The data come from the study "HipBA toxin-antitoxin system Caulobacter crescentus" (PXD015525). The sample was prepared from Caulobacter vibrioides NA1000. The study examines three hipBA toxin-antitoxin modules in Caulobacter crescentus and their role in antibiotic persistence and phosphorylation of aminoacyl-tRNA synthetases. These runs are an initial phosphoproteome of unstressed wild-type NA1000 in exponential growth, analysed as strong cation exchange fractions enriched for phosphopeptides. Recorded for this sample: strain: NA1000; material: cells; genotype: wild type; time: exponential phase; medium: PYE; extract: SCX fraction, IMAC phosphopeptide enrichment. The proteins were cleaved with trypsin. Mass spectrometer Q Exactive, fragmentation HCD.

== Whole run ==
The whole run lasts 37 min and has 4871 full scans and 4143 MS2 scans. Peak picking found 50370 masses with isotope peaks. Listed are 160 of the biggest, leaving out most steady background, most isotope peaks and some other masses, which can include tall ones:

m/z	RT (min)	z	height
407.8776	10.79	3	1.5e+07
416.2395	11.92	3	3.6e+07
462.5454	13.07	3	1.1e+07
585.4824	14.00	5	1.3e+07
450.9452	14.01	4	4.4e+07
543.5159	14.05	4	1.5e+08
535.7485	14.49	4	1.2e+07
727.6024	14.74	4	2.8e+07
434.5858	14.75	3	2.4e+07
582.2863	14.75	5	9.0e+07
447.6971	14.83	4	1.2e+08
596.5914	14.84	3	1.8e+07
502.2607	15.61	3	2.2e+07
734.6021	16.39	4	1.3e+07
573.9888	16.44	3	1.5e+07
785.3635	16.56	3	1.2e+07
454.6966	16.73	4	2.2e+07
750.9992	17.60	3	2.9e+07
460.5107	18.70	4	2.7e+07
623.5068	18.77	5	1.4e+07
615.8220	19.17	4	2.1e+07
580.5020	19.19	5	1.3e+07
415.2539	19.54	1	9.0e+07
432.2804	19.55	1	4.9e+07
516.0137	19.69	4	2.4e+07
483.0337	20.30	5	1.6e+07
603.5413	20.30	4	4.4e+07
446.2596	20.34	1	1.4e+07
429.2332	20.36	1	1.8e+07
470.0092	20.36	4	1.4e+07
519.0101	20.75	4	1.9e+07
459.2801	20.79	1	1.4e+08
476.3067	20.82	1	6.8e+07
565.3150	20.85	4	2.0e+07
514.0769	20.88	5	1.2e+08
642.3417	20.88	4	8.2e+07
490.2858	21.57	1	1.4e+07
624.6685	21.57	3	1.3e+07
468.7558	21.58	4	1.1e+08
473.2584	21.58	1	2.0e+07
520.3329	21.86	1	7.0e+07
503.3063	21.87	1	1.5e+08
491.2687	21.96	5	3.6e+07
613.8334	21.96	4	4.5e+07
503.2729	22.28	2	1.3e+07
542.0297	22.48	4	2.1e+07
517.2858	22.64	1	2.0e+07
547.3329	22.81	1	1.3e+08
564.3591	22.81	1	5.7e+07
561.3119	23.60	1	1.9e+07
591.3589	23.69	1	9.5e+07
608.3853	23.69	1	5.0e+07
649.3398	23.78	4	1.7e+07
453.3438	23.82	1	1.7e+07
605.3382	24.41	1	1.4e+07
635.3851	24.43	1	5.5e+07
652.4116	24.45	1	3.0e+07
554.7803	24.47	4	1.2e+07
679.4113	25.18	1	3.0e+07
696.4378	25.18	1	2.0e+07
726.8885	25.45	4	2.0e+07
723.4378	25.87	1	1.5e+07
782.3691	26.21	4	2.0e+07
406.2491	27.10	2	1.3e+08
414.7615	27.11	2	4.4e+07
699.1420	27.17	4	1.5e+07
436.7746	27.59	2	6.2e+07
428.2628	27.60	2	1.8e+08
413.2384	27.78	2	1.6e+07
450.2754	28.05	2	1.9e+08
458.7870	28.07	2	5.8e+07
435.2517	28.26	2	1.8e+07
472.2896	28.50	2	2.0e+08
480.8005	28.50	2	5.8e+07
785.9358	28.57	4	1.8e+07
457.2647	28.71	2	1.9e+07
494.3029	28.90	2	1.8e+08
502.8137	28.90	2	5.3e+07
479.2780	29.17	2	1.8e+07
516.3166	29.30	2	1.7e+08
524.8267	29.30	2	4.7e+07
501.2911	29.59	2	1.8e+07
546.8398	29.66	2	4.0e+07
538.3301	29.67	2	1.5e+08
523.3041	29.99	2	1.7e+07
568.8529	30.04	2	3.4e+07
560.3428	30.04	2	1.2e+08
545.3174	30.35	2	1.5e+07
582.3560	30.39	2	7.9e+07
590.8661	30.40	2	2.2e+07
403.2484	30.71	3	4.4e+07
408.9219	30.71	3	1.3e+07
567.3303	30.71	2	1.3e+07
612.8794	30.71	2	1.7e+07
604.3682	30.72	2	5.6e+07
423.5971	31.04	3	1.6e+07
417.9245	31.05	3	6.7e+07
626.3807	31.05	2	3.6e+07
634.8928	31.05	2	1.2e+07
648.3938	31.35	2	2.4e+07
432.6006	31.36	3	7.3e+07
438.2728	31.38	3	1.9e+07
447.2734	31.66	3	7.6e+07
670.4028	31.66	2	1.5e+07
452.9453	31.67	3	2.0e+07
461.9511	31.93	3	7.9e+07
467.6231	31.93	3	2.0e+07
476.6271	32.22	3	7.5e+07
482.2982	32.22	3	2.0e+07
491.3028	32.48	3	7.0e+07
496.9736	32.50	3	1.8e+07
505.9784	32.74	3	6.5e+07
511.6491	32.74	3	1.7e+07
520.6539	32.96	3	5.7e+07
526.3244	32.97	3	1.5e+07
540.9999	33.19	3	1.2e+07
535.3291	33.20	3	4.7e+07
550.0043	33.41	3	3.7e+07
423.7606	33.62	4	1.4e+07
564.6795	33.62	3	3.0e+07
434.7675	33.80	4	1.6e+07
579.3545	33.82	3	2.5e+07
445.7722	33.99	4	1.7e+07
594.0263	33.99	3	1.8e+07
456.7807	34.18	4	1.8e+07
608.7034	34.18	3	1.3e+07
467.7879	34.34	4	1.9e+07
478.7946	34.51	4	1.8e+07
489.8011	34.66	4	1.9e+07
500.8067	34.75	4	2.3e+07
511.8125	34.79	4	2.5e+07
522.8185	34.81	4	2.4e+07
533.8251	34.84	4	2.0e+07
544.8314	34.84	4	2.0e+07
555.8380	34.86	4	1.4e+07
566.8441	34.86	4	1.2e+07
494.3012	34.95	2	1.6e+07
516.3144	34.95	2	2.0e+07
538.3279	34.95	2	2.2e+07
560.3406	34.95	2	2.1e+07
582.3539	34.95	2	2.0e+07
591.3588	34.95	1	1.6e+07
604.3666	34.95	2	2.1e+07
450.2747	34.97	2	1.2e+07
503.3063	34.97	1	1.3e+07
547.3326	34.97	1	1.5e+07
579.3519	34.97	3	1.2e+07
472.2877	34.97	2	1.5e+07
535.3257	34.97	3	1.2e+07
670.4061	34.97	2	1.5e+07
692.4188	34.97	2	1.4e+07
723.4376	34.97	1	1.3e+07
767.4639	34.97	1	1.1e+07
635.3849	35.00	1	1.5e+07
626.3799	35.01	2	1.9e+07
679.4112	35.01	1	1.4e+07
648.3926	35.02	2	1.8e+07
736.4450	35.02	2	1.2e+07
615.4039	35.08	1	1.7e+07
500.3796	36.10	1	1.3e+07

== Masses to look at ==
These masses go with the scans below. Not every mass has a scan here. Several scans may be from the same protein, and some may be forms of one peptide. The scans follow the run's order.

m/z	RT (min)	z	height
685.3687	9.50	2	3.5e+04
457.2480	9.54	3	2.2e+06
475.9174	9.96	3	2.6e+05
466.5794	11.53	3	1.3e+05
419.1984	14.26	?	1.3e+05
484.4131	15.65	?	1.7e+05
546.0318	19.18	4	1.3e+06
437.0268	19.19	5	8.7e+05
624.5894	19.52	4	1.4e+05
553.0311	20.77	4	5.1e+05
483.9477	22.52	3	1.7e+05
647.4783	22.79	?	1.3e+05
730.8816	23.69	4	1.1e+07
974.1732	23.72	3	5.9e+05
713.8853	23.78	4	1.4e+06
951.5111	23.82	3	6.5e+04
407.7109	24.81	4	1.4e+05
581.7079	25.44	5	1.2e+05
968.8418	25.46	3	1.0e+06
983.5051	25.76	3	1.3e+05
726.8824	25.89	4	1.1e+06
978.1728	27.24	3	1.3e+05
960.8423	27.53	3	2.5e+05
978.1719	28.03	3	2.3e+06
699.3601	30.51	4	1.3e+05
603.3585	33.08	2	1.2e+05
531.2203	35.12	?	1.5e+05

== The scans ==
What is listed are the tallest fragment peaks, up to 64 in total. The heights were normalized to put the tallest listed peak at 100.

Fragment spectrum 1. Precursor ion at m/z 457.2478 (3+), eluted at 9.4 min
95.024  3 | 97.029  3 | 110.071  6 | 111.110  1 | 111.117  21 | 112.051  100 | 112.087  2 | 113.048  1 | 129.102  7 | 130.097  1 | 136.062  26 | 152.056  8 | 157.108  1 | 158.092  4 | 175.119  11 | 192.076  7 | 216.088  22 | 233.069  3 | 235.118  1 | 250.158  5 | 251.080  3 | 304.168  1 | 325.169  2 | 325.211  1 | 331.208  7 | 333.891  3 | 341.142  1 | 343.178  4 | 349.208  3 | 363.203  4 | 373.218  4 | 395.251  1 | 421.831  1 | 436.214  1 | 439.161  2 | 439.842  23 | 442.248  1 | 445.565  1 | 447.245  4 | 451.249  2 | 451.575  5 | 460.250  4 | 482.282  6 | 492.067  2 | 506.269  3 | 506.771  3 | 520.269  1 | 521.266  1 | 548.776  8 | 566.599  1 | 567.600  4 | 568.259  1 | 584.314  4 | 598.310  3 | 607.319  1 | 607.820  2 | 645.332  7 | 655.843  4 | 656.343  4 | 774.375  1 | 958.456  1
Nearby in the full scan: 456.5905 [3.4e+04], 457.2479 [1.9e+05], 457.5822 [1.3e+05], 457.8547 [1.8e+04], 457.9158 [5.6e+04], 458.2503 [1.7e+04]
Leading candidate: RRVSPEGQEGVR
Match probability: 99%
Also possible: none in contention
Protein: Methylglutaconyl-CoA hydratase (CCNA_02251, A0A0H3CA75)
Peak identities: 112.09 (immonium R-NH3), 157.11 (b2++), 158.09 (y1-NH3), 175.12 (y1), 250.16 (b4++), 331.21 (y3), 363.20 (b6++), 395.25 (b3-NH3), 436.21 (y8++), 451.25 (precursor-H2O+++), 451.58 (precursor-NH3+++), 460.25 (y4), 482.28 (b4-NH3), 520.27 (b9++), 548.78 (b10++), 598.31 (b11++), 607.32 (y11++), 607.82 (y11++ isotope), 645.33 (y6), 774.38 (y7), 958.46 (y9)

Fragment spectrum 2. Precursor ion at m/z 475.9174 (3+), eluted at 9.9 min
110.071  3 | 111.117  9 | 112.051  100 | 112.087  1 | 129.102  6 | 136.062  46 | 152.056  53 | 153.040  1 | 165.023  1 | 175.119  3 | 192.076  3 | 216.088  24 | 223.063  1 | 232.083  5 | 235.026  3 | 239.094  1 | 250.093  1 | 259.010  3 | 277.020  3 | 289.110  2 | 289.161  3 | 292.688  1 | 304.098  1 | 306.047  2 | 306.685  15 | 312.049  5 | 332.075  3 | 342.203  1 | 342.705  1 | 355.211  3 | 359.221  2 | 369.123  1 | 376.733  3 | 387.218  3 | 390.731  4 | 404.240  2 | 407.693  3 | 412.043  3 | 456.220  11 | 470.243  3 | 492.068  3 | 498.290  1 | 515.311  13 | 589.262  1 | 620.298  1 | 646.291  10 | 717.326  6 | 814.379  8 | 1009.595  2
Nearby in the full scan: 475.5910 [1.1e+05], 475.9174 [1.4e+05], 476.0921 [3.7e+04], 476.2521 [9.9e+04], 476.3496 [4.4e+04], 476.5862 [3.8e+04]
Leading candidate: RMVKPPAGGNEGGR
Match probability: 99%
Also possible: none in contention
Protein: Ribosomal RNA large subunit methyltransferase E (rlmE, A0A0H3C8P3)
Peak identities: 112.09 (immonium R-NH3), 175.12 (y1), 289.16 (y3), 306.69 (b5++), 355.21 (b6++), 359.22 (a3), 387.22 (b3), 390.73 (b7++), 407.69 (y9++), 456.22 (y10++), 470.24 (precursor-NH3+++), 498.29 (b4-NH3), 515.31 (b4), 589.26 (y6), 646.29 (y7), 717.33 (y8), 814.38 (y9)

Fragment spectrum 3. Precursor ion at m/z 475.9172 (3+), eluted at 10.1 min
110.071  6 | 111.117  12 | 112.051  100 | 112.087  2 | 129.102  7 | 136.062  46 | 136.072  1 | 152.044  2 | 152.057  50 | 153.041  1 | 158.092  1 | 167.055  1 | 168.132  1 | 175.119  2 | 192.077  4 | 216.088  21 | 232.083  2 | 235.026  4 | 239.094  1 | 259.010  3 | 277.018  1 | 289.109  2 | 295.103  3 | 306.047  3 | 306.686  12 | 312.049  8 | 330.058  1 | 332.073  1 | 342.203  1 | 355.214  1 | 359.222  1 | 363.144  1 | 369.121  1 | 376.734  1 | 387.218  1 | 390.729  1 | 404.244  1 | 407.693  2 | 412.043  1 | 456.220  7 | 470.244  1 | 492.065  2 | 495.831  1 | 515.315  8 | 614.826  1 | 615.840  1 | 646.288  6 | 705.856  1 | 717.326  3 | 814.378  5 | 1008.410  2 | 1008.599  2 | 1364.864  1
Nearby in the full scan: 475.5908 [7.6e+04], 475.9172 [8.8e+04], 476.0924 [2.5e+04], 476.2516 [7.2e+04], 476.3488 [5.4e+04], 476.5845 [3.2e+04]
Same precursor as scan 2 and at about the same time. The peaks in common include that scan's b6++, b7++, y1, y7, y8, y9, y9++ and y10++.
Leading candidate: RMVKPPAGGNEGGR
Match probability: 90%
Also possible: none in contention
Protein: Ribosomal RNA large subunit methyltransferase E (rlmE, A0A0H3C8P3)
Peak identities: 112.09 (immonium R-NH3), 158.09 (y1-NH3), 175.12 (y1), 306.69 (b5++), 355.21 (b6++), 359.22 (a3), 387.22 (b3), 390.73 (b7++), 407.69 (y9++), 456.22 (y10++), 470.24 (precursor-NH3+++), 515.32 (b4), 646.29 (y7), 717.33 (y8), 814.38 (y9)

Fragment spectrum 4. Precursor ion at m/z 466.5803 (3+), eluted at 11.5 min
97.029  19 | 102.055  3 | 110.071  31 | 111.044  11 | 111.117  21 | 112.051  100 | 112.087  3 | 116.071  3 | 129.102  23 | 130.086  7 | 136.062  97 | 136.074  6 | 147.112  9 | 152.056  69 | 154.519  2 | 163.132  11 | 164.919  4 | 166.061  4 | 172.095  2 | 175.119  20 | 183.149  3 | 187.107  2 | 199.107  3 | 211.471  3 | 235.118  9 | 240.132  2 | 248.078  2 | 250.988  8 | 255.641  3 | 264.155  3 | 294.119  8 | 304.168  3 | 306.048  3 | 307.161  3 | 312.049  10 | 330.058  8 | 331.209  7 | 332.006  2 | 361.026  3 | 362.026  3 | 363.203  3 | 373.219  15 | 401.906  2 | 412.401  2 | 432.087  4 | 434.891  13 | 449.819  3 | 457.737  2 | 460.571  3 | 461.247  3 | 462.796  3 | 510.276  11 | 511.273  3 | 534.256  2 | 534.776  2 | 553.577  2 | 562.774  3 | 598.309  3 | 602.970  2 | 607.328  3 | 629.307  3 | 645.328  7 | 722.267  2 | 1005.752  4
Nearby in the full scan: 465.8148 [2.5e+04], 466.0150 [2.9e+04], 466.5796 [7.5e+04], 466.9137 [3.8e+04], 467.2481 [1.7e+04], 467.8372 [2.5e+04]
Leading candidate: (+27.99)-RRVSPEGQEGVR
Match probability: 35%
Also possible: none in contention
Protein: Methylglutaconyl-CoA hydratase (CCNA_02251, A0A0H3CA75), if the peptide is right
Peak identities: 102.06 (immonium E), 112.09 (immonium R-NH3), 175.12 (y1), 255.64 (b4-NH3++), 264.16 (b4++), 304.17 (b5-NH3++), 331.21 (y3), 460.57 (precursor-H2O+++), 510.28 (b4-NH3), 534.26 (b9++), 562.77 (b10++), 598.31 (y11-H2O++), 645.33 (y6)

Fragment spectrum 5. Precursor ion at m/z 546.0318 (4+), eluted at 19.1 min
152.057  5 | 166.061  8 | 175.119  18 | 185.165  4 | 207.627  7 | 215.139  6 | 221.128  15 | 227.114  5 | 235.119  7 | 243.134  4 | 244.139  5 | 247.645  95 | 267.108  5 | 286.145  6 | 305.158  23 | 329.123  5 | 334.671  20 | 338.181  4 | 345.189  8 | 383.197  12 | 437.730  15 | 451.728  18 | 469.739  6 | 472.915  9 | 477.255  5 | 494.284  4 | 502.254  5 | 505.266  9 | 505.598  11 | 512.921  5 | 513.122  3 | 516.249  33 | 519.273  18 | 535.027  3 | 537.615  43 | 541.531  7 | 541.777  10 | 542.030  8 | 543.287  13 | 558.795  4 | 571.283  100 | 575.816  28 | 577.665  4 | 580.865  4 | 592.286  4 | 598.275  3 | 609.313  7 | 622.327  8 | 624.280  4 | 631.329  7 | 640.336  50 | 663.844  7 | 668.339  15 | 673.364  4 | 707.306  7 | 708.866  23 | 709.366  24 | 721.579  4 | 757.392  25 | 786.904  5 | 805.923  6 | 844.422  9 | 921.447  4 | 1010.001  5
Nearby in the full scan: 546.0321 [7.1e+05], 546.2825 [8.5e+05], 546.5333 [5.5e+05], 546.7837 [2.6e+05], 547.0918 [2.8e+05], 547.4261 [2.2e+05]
Leading candidate: SRTPEPPHEIVTLDDYRR
Match probability: 99%
Also possible: none in contention
Protein: Alkaline phosphatase (CCNA_00487, A0A0H3C5Z5)
Peak identities: 175.12 (y1), 215.14 (internal TL), 227.11 (b2-NH3), 235.12 (internal PH), 243.13 (internal EI), 244.14 (b2), 247.65 (y3++), 267.11 (internal HE), 286.15 (b5++), 305.16 (y4++), 334.67 (b6++), 345.19 (b3), 383.20 (b7++), 451.73 (b8++), 469.74 (y7++), 472.92 (y11+++), 477.26 (y3-NH3), 494.28 (y3), 505.27 (y12+++), 505.60 (y12+++ isotope), 516.25 (b9++), 519.27 (y8++), 537.62 (y13+++), 541.53 (precursor-H2O++++), 541.78 (precursor-NH3++++), 542.03 (precursor-NH3++++ isotope), 543.29 (a5), 571.28 (b5), 575.82 (y9++), 592.29 (y4-NH3), 609.31 (y4), 622.33 (b11++), 631.33 (y10-H2O++), 640.34 (y10++), 663.84 (b12-H2O++), 668.34 (b6), 673.36 (internal PPHEIV), 707.31 (y5-NH3), 708.87 (y11++), 709.37 (y11++ isotope), 757.39 (y12++), 786.90 (b14++), 805.92 (y13++), 844.42 (b15++), 921.45 (y7-NH3)

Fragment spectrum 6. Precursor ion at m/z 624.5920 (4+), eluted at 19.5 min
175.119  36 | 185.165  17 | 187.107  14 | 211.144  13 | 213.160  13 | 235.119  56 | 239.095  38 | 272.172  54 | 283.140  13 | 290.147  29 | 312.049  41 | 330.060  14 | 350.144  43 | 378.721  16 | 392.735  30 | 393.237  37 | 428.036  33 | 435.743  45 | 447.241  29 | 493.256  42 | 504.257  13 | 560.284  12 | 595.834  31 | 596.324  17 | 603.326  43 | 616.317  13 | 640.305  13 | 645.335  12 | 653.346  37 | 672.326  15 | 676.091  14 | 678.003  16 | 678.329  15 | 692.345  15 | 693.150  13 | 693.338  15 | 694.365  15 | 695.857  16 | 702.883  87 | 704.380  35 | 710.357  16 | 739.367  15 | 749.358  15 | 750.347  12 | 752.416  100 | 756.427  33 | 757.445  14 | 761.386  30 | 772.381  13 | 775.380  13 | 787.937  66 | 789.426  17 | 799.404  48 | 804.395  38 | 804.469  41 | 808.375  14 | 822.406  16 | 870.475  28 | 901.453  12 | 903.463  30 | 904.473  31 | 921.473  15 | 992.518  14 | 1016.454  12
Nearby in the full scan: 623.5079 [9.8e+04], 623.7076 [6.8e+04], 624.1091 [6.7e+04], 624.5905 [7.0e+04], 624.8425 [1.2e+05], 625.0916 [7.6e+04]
Leading candidate: EAALHVSNVAVVDSNGKPTRVGFK
Match probability: 90%
Also possible: none in contention
Protein: Large ribosomal subunit protein uL24 (rplX, B8H4E5)
Peak identities: 504.26 (b5-H2O), 595.83 (b12++), 603.33 (b6-H2O), 653.35 (b13++), 694.37 (y13-NH3++), 702.88 (y13++), 704.38 (y20+++), 752.42 (y14++), 787.94 (y15++), 789.43 (y23+++), 804.40 (b8-H2O), 804.47 (y7), 822.41 (b8), 903.46 (b9-H2O), 904.47 (b9-H2O isotope), 921.47 (b9), 992.52 (b10)

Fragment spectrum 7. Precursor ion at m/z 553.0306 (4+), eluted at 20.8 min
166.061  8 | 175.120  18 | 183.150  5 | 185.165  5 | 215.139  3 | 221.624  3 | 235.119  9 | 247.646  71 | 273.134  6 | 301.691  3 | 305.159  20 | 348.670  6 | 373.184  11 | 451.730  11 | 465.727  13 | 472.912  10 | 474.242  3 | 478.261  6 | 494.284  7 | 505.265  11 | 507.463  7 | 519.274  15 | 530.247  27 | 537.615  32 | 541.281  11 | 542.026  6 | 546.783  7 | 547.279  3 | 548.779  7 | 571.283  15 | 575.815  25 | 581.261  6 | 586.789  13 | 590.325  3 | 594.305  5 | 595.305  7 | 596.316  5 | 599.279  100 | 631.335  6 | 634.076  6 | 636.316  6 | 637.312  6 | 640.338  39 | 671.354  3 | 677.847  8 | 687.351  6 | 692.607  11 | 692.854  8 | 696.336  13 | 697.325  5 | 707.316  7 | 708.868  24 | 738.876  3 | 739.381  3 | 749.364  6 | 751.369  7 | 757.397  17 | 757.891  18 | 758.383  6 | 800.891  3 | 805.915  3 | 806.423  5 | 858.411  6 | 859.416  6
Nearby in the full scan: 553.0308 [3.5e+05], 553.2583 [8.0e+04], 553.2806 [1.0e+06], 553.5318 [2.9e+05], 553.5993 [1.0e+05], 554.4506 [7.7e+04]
Relative to scan 5, the neutral mass is about 28.00 Da heavier. Recurring here: scan 5's y9++, y10++, y11++, y11+++, y12++, y12+++, y13++ and y13+++. Shifted by that mass, divided by the ion's charge: that scan's b3 to 373.18, b5 to 599.28, b6 to 696.34, b6++ to 348.67, b8++ to 465.73.
Leading candidate: (+27.99)-SRTPEPPHEIVTLDDYRR
Match probability: 80%
Also possible: none in contention
Protein: Alkaline phosphatase (CCNA_00487, A0A0H3C5Z5), if the peptide is right
Peak identities: 175.12 (y1), 215.14 (internal TL), 235.12 (internal PH), 247.65 (y3++), 305.16 (y4++), 348.67 (b6++), 373.18 (b3), 465.73 (b8++), 472.91 (y11+++), 494.28 (y3), 505.27 (y12+++), 519.27 (y8++), 530.25 (b9++), 537.62 (y13+++), 548.78 (precursor-NH3++++), 571.28 (a5), 575.82 (y9++), 586.79 (b10++), 599.28 (b5), 631.34 (y10-H2O++), 640.34 (y10++), 677.85 (b12-H2O++), 696.34 (b6), 707.32 (y5-NH3), 708.87 (y11++), 757.40 (y12++), 805.92 (y13++), 806.42 (y13++ isotope), 858.41 (b15++)

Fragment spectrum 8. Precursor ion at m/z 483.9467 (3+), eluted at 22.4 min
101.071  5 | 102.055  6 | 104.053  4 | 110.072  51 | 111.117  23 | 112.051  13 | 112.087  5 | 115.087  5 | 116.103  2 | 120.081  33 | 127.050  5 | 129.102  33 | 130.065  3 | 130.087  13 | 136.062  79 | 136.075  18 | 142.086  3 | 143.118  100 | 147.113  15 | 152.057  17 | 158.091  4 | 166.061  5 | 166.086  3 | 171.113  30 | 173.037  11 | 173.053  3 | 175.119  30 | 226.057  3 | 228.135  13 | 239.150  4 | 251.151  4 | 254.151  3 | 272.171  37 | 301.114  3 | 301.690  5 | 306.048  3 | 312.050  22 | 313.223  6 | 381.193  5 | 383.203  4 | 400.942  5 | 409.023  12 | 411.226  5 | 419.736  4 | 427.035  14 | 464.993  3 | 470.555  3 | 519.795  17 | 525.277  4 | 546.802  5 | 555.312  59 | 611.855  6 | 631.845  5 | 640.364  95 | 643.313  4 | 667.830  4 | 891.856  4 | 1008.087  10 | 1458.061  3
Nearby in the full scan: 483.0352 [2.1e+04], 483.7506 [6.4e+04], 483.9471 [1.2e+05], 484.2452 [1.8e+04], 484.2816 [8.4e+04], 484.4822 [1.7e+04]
Leading candidate: GLGIASIVAHEARR
Match probability: 90%
Also possible: none in contention
Protein: Protein NO VEIN C-terminal domain-containing protein (CCNA_01081, A0A0H3C6F8)
Peak identities: 102.06 (immonium E), 110.07 (immonium H), 112.09 (immonium R-NH3), 143.12 (a2), 158.09 (y1-NH3), 171.11 (b2), 175.12 (y1), 228.14 (b3), 411.23 (y7-NH3++), 419.74 (y7++), 519.80 (y9++), 546.80 (y10-NH3++), 555.31 (y10++), 611.86 (y11++), 631.85 (y12-NH3++), 640.36 (y12++)

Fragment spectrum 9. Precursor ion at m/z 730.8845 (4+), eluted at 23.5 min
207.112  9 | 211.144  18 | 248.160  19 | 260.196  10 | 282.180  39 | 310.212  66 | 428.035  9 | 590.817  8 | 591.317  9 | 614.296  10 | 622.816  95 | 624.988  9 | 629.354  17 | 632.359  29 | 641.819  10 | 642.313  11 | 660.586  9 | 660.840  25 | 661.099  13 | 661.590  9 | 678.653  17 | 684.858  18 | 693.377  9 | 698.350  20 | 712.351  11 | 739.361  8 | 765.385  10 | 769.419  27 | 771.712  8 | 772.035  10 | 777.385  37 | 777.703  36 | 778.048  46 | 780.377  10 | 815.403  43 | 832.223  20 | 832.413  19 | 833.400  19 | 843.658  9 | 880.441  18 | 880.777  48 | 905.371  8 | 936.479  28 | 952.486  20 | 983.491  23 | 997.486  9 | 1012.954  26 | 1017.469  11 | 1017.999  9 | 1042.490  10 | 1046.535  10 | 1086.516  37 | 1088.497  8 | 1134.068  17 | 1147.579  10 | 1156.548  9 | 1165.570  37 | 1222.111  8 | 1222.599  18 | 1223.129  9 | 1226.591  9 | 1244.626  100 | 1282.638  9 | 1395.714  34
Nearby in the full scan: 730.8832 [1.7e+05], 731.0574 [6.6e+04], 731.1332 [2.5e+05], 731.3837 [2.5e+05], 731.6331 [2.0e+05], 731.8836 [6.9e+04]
Leading candidate: APIPVLPTVHYNM(+15.99)GGIPTNYHGEVVTK
Match probability: 90%
Also possible: none in contention
Protein: Succinate dehydrogenase flavoprotein subunit (CCNA_03642, A0A0H3CCQ9)
Peak identities: 248.16 (y2), 282.18 (b3), 310.21 (internal IPV), 614.30 (y11-NH3++), 622.82 (y11++), 632.36 (y6), 660.59 (y24++++), 660.84 (y24++++ isotope), 769.42 (y7), 777.39 (y21+++), 880.44 (y24+++), 880.78 (y24+++ isotope), 1046.54 (y9), 1147.58 (y10), 1156.55 (y21-H2O++), 1165.57 (y21++), 1222.11 (y22++), 1244.63 (y11)

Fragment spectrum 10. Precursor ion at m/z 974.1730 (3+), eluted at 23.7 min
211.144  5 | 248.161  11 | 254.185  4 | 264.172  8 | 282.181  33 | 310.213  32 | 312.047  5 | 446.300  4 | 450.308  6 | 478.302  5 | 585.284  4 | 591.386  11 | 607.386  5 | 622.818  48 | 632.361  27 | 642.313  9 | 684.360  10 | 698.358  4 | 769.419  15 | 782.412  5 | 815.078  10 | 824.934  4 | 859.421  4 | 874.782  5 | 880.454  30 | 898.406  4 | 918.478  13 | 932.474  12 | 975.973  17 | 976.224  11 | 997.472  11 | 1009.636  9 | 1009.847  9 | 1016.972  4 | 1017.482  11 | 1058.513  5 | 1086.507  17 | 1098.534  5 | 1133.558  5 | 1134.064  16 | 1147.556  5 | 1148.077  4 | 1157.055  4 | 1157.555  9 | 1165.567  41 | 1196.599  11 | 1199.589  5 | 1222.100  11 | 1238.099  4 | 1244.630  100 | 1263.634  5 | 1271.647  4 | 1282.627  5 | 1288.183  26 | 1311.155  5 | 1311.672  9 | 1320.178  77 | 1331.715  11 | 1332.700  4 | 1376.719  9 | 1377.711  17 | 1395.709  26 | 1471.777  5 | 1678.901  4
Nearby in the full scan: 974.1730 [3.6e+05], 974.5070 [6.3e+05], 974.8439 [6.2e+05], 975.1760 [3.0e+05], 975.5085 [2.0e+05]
Same neutral mass as scan 9, in a different charge state and at about the same time. Recurring here: scan 9's y6, y7, y10, y11, y11++, y21++, y22++ and y24+++.
Leading candidate: APIPVLPTVHYNM(+15.99)GGIPTNYHGEVVTK
Match probability: 99%
Also possible: none in contention
Protein: Succinate dehydrogenase flavoprotein subunit (CCNA_03642, A0A0H3CCQ9)
Peak identities: 211.14 (internal PI), 248.16 (y2), 254.19 (a3), 264.17 (b3-H2O), 282.18 (b3), 310.21 (internal IPV), 446.30 (y4), 450.31 (a5), 478.30 (b5), 591.39 (b6), 607.39 (internal PVLPTV), 622.82 (y11++), 632.36 (y6), 769.42 (y7), 782.41 (b15++), 880.45 (y24+++), 932.47 (y8), 1016.97 (y18++), 1147.56 (y10), 1157.06 (y21-NH3++), 1157.56 (y21-NH3++ isotope), 1165.57 (y21++), 1222.10 (y22++), 1238.10 (b23++), 1244.63 (y11), 1271.65 (y23++), 1311.16 (y24-H2O++), 1311.67 (y24-NH3++), 1320.18 (y24++), 1376.72 (y25++), 1471.78 (y14)

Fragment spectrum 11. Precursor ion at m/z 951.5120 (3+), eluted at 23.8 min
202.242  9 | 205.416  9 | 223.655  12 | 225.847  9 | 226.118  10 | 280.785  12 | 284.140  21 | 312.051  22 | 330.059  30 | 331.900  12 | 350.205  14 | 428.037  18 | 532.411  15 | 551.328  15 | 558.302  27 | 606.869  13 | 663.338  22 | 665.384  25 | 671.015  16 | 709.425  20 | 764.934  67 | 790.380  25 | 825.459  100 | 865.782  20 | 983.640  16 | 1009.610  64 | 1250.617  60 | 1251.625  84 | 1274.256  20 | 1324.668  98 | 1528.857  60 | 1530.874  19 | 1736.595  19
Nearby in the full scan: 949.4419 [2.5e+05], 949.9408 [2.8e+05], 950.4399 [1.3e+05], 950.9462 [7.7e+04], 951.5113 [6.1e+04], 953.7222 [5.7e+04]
Leading candidate: LAAPLRAHGLTVEAQPWTDPVAPSQAR
Match probability: 60%
Also possible: none in contention
Protein: ATP-grasp domain protein (CCNA_03848, A0A0H3CDC5), if the peptide is right
Peak identities: 551.33 (b11++), 558.30 (y5), 665.38 (b13++), 764.93 (b15++), 825.46 (y8), 1324.67 (y12), 1528.86 (b15)

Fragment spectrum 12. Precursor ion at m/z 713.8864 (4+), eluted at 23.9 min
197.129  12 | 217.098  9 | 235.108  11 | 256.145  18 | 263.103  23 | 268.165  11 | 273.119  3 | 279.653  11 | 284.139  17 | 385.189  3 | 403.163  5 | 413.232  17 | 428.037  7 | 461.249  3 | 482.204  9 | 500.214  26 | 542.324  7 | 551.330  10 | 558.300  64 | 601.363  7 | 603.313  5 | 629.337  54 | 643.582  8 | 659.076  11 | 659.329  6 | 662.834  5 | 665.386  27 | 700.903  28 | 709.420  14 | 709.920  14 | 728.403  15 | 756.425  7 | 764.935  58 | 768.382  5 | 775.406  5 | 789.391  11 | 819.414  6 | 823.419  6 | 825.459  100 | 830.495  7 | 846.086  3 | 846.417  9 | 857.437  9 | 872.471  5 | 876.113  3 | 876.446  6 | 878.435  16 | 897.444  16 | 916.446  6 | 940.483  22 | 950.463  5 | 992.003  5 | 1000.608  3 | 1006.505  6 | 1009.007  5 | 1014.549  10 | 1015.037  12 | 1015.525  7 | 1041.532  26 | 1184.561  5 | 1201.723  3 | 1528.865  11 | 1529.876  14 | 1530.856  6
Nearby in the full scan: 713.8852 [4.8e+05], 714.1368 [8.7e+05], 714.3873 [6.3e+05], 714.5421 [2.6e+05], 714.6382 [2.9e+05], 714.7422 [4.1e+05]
Leading candidate: LAAPLRAHGLTVEAQPWTDPVAPSQAR
Match probability: 99%
Also possible: none in contention
Protein: ATP-grasp domain protein (CCNA_03848, A0A0H3CDC5)
Peak identities: 197.13 (internal PV), 256.15 (internal PW-CO), 268.17 (internal PVA), 279.65 (y5++), 284.14 (internal PW), 385.19 (internal PWT), 403.16 (internal WTD), 413.23 (y8++), 461.25 (y4), 500.21 (internal PWTD), 542.32 (b11-H2O++), 551.33 (b11++), 558.30 (y5), 629.34 (y6), 662.83 (y12++), 665.39 (b13++), 700.90 (b14++), 728.40 (y7), 756.43 (b15-NH3++), 764.94 (b15++), 825.46 (y8), 830.50 (b8), 876.45 (y16++), 940.48 (y9), 1000.61 (b10), 1014.55 (b19++), 1041.53 (y10), 1528.87 (b15), 1529.88 (b15 isotope)

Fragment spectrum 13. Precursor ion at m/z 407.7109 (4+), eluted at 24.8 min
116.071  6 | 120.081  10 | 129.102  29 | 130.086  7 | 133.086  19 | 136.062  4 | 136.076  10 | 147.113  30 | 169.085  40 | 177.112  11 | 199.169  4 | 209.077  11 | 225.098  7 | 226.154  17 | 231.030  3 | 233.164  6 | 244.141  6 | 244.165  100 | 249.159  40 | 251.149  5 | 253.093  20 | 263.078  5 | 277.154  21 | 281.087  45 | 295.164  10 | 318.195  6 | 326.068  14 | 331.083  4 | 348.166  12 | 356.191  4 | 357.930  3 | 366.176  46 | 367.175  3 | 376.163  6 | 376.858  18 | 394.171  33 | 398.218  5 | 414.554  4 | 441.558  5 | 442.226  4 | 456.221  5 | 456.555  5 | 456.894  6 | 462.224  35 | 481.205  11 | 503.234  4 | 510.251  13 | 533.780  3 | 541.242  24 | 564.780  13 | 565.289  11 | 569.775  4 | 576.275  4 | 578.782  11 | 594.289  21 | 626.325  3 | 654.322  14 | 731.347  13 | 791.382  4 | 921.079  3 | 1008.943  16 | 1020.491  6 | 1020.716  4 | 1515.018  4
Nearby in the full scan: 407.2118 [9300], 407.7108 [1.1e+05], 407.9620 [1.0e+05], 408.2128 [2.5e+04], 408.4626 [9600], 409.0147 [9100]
Leading candidate: (+27.99)-DHIFLHLDHLDPK
Match probability: 75%
Also possible: none in contention
Protein: Succinate dehydrogenase flavoprotein subunit (CCNA_03642, A0A0H3CCQ9), if the peptide is right
Peak identities: 120.08 (immonium F), 129.10 (y1-H2O), 130.09 (y1-NH3), 147.11 (y1), 226.15 (y2-H2O), 244.17 (y2), 251.15 (internal HI), 253.09 (a2), 263.08 (b2-H2O), 281.09 (b2), 366.18 (a3), 376.16 (b3-H2O), 394.17 (b3), 398.22 (internal HIF), 462.22 (b11+++), 481.21 (internal DHLD), 503.23 (internal HLDH), 510.25 (b8++), 541.24 (b4), 569.78 (b9-H2O++), 578.78 (b9++), 626.33 (a5), 654.32 (b5), 791.38 (b6)

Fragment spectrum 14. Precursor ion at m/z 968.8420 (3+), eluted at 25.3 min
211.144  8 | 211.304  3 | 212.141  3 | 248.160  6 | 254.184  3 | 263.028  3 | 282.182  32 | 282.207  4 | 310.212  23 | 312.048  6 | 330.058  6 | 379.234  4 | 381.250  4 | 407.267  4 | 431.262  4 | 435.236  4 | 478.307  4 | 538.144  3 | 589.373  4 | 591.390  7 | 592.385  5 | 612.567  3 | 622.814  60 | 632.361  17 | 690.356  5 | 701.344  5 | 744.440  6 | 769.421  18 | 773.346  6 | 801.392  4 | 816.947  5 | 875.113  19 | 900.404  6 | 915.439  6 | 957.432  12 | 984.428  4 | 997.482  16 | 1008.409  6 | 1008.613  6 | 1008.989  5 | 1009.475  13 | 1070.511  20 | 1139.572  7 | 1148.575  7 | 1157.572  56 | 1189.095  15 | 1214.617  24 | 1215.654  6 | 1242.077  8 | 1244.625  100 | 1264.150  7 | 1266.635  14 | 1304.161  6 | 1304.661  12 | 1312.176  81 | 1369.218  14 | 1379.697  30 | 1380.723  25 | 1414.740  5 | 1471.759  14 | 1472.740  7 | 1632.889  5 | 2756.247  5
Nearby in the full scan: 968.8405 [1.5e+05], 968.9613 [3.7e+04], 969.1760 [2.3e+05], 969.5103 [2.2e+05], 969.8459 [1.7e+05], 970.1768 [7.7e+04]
Against scan 10, the neutral mass is about 15.99 Da lighter. The peaks in common include that scan's b5, b6, y2, y6, y7, y11, y11++ and y14. Shifted by that mass, divided by the ion's charge: that scan's y18++ to 1008.99, y21++ to 1157.57, y24++ to 1312.18, y24+++ to 875.11.
Leading candidate: APIPVLPTVHYNMGGIPTNYHGEVVTK
Match probability: 90%
Also possible: none in contention
Protein: Succinate dehydrogenase flavoprotein subunit (CCNA_03642, A0A0H3CCQ9)
Peak identities: 211.14 (internal PI), 248.16 (y2), 254.18 (a3), 282.18 (b3), 310.21 (internal IPV), 379.23 (b4), 407.27 (internal PIPV), 435.24 (internal PTVH), 478.31 (b5), 591.39 (b6), 622.81 (y11++), 632.36 (y6), 769.42 (y7), 875.11 (y24+++), 1008.99 (y18++), 1148.58 (y21-H2O++), 1157.57 (y21++), 1244.63 (y11), 1312.18 (y24++), 1379.70 (b26++), 1414.74 (y13), 1471.76 (y14)

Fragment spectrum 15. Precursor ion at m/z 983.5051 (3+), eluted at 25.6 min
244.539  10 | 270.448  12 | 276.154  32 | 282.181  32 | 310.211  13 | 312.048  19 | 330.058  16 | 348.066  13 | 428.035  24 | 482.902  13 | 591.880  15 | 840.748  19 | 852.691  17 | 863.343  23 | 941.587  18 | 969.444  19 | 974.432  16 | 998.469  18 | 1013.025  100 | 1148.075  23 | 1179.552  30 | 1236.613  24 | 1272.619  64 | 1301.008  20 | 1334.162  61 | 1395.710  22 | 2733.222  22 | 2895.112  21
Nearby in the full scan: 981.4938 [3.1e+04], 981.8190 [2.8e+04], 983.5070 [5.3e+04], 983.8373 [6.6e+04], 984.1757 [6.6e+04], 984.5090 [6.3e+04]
Leading candidate: APIPVLPTVHYNM(+15.99)GGIPTNYHGEVVT(+27.99)K
Match probability: 30%
Also possible: APIPVLPTVHYNM(+15.99)GGIPTNYHGEVVTK(+27.99) - 10%
Protein: Succinate dehydrogenase flavoprotein subunit (CCNA_03642, A0A0H3CCQ9), if the peptide is right
Peak identities, taking the likeliest candidate: 276.15 (y2), 282.18 (b3), 310.21 (internal IPV), 1179.55 (y21++), 1272.62 (y11), 1334.16 (y24++)

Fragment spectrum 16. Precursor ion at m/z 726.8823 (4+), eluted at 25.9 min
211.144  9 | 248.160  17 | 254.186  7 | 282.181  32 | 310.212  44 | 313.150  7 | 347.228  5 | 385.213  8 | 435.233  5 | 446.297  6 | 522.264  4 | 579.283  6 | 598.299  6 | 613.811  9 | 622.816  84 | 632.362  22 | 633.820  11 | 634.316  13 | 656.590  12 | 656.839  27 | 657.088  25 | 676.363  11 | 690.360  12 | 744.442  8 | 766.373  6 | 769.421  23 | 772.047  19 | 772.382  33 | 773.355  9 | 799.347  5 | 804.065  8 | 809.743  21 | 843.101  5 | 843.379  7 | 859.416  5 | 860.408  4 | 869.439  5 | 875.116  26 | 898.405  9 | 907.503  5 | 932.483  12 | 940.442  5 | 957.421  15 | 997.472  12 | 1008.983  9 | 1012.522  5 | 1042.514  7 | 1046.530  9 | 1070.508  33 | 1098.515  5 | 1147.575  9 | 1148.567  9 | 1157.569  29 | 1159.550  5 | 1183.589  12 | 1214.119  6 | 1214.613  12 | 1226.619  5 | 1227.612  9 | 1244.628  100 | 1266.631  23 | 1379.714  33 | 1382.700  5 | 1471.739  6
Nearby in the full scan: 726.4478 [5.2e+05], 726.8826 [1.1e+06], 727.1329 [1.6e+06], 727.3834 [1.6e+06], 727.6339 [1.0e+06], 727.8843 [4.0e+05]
Same neutral mass as scan 14, at another charge. Recurring here: that scan's y2, y6, y7, y11, y11++, y18++, y21++ and y24+++.
Leading candidate: APIPVLPTVHYNMGGIPTNYHGEVVTK
Match probability: 99%
Also possible: none in contention
Protein: Succinate dehydrogenase flavoprotein subunit (CCNA_03642, A0A0H3CCQ9)
Peak identities: 211.14 (internal PI), 248.16 (y2), 254.19 (a3), 282.18 (b3), 310.21 (internal IPV), 313.15 (internal PTN), 347.23 (y3), 385.21 (y7++), 435.23 (internal PTVH), 446.30 (y4), 598.30 (internal PTVHY), 613.81 (y11-H2O++), 622.82 (y11++), 632.36 (y6), 656.59 (y24++++), 656.84 (y24++++ isotope), 657.09 (y24++++ 2nd isotope), 769.42 (y7), 772.05 (y21+++), 772.38 (y21+++ isotope), 809.74 (y22+++), 875.12 (y24+++), 932.48 (y8), 1008.98 (y18++), 1046.53 (y9), 1147.58 (y10), 1148.57 (y21-H2O++), 1157.57 (y21++), 1214.12 (y22++), 1214.61 (y22++ isotope), 1226.62 (y11-H2O), 1244.63 (y11), 1379.71 (b26++)

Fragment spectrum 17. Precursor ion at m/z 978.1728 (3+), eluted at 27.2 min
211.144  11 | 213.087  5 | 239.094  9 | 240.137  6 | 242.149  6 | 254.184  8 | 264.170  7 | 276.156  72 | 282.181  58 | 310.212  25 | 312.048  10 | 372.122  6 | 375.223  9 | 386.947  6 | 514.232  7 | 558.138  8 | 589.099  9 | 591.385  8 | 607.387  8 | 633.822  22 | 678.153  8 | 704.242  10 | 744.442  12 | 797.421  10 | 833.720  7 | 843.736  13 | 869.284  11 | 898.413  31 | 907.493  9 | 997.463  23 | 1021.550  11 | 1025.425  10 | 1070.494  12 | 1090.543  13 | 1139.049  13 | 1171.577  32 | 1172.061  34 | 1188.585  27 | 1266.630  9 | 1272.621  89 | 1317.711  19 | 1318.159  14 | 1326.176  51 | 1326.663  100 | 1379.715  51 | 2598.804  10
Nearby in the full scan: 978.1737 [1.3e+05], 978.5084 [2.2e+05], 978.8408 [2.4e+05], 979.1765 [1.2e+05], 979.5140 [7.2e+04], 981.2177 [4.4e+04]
Leading candidate: APIPVLPTVHYNMGGIPTNYHGEVVTK(+27.99)
Match probability: 25%
Also possible: APIPVLPTVHYNMGGIPTNYHGEVVT(+27.99)K - 15%
Protein: Succinate dehydrogenase flavoprotein subunit (CCNA_03642, A0A0H3CCQ9), if the peptide is right
Peak identities, taking the likeliest candidate: 211.14 (internal PI), 254.18 (a3), 264.17 (b3-H2O), 276.16 (y2), 282.18 (b3), 310.21 (internal IPV), 375.22 (y3), 591.39 (b6), 797.42 (y7), 1171.58 (y21++), 1272.62 (y11), 1326.18 (y24++), 1379.72 (b26++)

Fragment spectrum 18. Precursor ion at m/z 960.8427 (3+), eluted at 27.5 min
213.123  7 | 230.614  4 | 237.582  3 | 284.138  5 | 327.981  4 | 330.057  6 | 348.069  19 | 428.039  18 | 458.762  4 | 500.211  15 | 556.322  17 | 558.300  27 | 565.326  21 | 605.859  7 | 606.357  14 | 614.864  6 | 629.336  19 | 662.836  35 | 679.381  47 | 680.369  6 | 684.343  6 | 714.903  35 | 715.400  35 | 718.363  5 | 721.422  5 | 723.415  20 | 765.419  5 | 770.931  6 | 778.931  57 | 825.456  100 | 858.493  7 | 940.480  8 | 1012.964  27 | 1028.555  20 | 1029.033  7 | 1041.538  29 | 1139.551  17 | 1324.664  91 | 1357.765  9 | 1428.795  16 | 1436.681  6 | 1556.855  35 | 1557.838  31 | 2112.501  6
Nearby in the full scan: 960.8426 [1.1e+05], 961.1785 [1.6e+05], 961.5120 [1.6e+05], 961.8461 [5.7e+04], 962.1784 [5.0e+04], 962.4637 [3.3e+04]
Compared with scan 12, this peptide measures about 27.99 Da heavier. Recurring here: that scan's y5, y6, y8, y9, y10 and y12++. Shifted by that mass, divided by the ion's charge: scan 12's b8 to 858.49, b11++ to 565.33, b13++ to 679.38, b14++ to 714.90, b15 to 1556.86.
Leading candidate: (+27.99)-LAAPLRAHGLTVEAQPWTDPVAPSQAR
Match probability: 70%
Also possible: none in contention
Protein: ATP-grasp domain protein (CCNA_03848, A0A0H3CDC5), if the peptide is right
Peak identities: 213.12 (b2), 284.14 (internal PW), 500.21 (internal PWTD), 556.32 (b11-H2O++), 558.30 (y5), 565.33 (b11++), 605.86 (b12-H2O++), 614.86 (b12++), 629.34 (y6), 662.84 (y12++), 679.38 (b13++), 714.90 (b14++), 715.40 (b14++ isotope), 778.93 (b15++), 825.46 (y8), 858.49 (b8), 940.48 (y9), 1041.54 (y10), 1324.66 (y12), 1357.77 (b13), 1428.80 (b14), 1556.86 (b15)

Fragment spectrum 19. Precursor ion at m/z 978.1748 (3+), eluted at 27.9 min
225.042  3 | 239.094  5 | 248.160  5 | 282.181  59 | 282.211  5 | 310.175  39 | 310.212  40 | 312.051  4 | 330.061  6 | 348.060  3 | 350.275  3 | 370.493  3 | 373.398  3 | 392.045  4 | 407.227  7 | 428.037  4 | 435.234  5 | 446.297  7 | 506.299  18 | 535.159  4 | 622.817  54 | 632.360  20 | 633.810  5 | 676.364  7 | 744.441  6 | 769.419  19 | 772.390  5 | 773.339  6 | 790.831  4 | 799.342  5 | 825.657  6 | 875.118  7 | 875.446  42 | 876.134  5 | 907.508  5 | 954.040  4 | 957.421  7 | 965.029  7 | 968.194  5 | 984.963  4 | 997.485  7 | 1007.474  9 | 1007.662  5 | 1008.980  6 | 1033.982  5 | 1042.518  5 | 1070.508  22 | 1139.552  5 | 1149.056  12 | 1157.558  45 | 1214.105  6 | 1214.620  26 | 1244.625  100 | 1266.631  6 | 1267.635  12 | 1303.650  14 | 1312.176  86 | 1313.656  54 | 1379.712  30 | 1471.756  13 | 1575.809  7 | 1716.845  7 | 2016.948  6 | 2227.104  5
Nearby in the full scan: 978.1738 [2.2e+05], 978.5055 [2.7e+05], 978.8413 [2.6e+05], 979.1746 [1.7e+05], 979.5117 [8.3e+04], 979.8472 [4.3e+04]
Against scan 14, the neutral mass is about 28.00 Da heavier. Shared peaks include scan 14's y7, y11, y11++, y14, y18++, y21++, y24++ and y24+++. Moved by the same mass: scan 14's b3 to 310.18, b4 to 407.23, b5 to 506.30.
Leading candidate: (+27.99)-APIPVLPTVHYNMGGIPTNYHGEVVTK
Match probability: 85%
Also possible: none in contention
Protein: Succinate dehydrogenase flavoprotein subunit (CCNA_03642, A0A0H3CCQ9)
Peak identities: 248.16 (y2), 282.18 (a3), 310.18 (b3), 310.21 (internal IPV), 407.23 (b4), 435.23 (internal PTVH), 446.30 (y4), 506.30 (b5), 622.82 (y11++), 632.36 (y6), 769.42 (y7), 875.12 (y24+++), 1008.98 (y18++), 1149.06 (y21-NH3++), 1157.56 (y21++), 1214.11 (y22++), 1244.63 (y11), 1303.65 (y24-NH3++), 1312.18 (y24++), 1471.76 (y14), 1575.81 (b15), 1716.85 (y16), 2016.95 (y18)

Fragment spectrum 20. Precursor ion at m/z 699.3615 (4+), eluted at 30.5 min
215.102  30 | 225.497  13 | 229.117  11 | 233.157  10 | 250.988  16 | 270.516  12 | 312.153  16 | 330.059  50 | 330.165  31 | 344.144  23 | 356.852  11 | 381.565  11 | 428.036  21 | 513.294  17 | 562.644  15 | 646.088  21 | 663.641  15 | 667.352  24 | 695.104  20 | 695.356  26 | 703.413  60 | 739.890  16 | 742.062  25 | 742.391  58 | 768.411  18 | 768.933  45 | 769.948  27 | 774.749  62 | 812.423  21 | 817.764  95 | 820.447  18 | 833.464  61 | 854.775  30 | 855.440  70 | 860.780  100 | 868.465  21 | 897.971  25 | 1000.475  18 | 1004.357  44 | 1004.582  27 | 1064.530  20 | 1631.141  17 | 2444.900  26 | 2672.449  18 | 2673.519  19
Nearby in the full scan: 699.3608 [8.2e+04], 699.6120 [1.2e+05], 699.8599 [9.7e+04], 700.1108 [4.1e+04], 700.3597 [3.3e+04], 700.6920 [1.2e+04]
Leading candidate: (+27.99)-SVEEVRSNAEEMLGRVLVTHQTGPK
Match probability: 25%
Also possible: S(+27.99)VEEVRSNAEEMLGRVLVTHQTGPK - 10%
Protein: Succinate--CoA ligase [ADP-forming] subunit beta (sucC, B8GYZ1), if the peptide is right
Peak identities, taking the likeliest candidate: 215.10 (b2), 229.12 (internal VE), 344.14 (b3), 667.35 (y6), 695.10 (precursor-NH3++++), 695.36 (precursor-NH3++++ isotope), 703.41 (y13++), 768.41 (y7), 768.93 (y14++), 774.75 (y21+++), 817.76 (y22+++), 833.46 (y15++), 860.78 (y23+++), 897.97 (y16++), 1000.48 (b9), 1064.53 (b19++)

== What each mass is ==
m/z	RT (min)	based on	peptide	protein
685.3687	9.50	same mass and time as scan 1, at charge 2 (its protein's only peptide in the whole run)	RRVSPEGQEGVR	Methylglutaconyl-CoA hydratase (A0A0H3CA75) (rests on one peptide)
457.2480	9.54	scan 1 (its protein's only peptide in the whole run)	RRVSPEGQEGVR	Methylglutaconyl-CoA hydratase (A0A0H3CA75) (rests on one peptide)
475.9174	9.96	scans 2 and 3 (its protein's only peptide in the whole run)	RMVKPPAGGNEGGR	rlmE (rests on one peptide)
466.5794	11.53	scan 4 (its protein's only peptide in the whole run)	(+27.99)-RRVSPEGQEGVR (only a guess)	Methylglutaconyl-CoA hydratase (A0A0H3CA75), if the peptide is right (rests on one peptide)
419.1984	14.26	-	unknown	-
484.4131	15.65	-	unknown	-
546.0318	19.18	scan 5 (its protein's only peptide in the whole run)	SRTPEPPHEIVTLDDYRR	Alkaline phosphatase (A0A0H3C5Z5) (rests on one peptide)
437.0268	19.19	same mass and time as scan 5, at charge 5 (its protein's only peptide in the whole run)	SRTPEPPHEIVTLDDYRR	Alkaline phosphatase (A0A0H3C5Z5) (rests on one peptide)
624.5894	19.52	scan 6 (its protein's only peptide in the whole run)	EAALHVSNVAVVDSNGKPTRVGFK	rplX (rests on one peptide)
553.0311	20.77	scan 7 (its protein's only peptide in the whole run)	(+27.99)-SRTPEPPHEIVTLDDYRR (uncertain)	Alkaline phosphatase (A0A0H3C5Z5), if the peptide is right (rests on one peptide)
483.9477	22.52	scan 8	GLGIASIVAHEARR	Protein NO VEIN C-terminal domain-containing protein (A0A0H3C6F8)
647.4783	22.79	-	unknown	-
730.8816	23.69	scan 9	APIPVLPTVHYNM(+15.99)GGIPTNYHGEVVTK	Succinate dehydrogenase flavoprotein subunit (A0A0H3CCQ9)
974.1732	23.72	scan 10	APIPVLPTVHYNM(+15.99)GGIPTNYHGEVVTK	Succinate dehydrogenase flavoprotein subunit (A0A0H3CCQ9)
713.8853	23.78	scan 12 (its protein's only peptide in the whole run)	LAAPLRAHGLTVEAQPWTDPVAPSQAR	ATP-grasp domain protein (A0A0H3CDC5) (rests on one peptide)
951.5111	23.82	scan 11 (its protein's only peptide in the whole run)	LAAPLRAHGLTVEAQPWTDPVAPSQAR (uncertain)	ATP-grasp domain protein (A0A0H3CDC5), if the peptide is right (rests on one peptide)
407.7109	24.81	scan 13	(+27.99)-DHIFLHLDHLDPK (uncertain)	Succinate dehydrogenase flavoprotein subunit (A0A0H3CCQ9), if the peptide is right
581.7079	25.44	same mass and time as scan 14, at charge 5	APIPVLPTVHYNMGGIPTNYHGEVVTK	Succinate dehydrogenase flavoprotein subunit (A0A0H3CCQ9)
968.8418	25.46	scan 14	APIPVLPTVHYNMGGIPTNYHGEVVTK	Succinate dehydrogenase flavoprotein subunit (A0A0H3CCQ9)
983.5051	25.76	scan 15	APIPVLPTVHYNM(+15.99)GGIPTNYHGEVVT(+27.99)K (only a guess)	Succinate dehydrogenase flavoprotein subunit (A0A0H3CCQ9), if the peptide is right
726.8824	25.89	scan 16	APIPVLPTVHYNMGGIPTNYHGEVVTK	Succinate dehydrogenase flavoprotein subunit (A0A0H3CCQ9)
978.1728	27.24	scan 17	APIPVLPTVHYNMGGIPTNYHGEVVTK(+27.99) (only a guess)	Succinate dehydrogenase flavoprotein subunit (A0A0H3CCQ9), if the peptide is right
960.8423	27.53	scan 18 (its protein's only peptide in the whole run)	(+27.99)-LAAPLRAHGLTVEAQPWTDPVAPSQAR (uncertain)	ATP-grasp domain protein (A0A0H3CDC5), if the peptide is right (rests on one peptide)
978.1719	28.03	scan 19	(+27.99)-APIPVLPTVHYNMGGIPTNYHGEVVTK	Succinate dehydrogenase flavoprotein subunit (A0A0H3CCQ9)
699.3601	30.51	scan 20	(+27.99)-SVEEVRSNAEEMLGRVLVTHQTGPK (only a guess)	sucC, if the peptide is right
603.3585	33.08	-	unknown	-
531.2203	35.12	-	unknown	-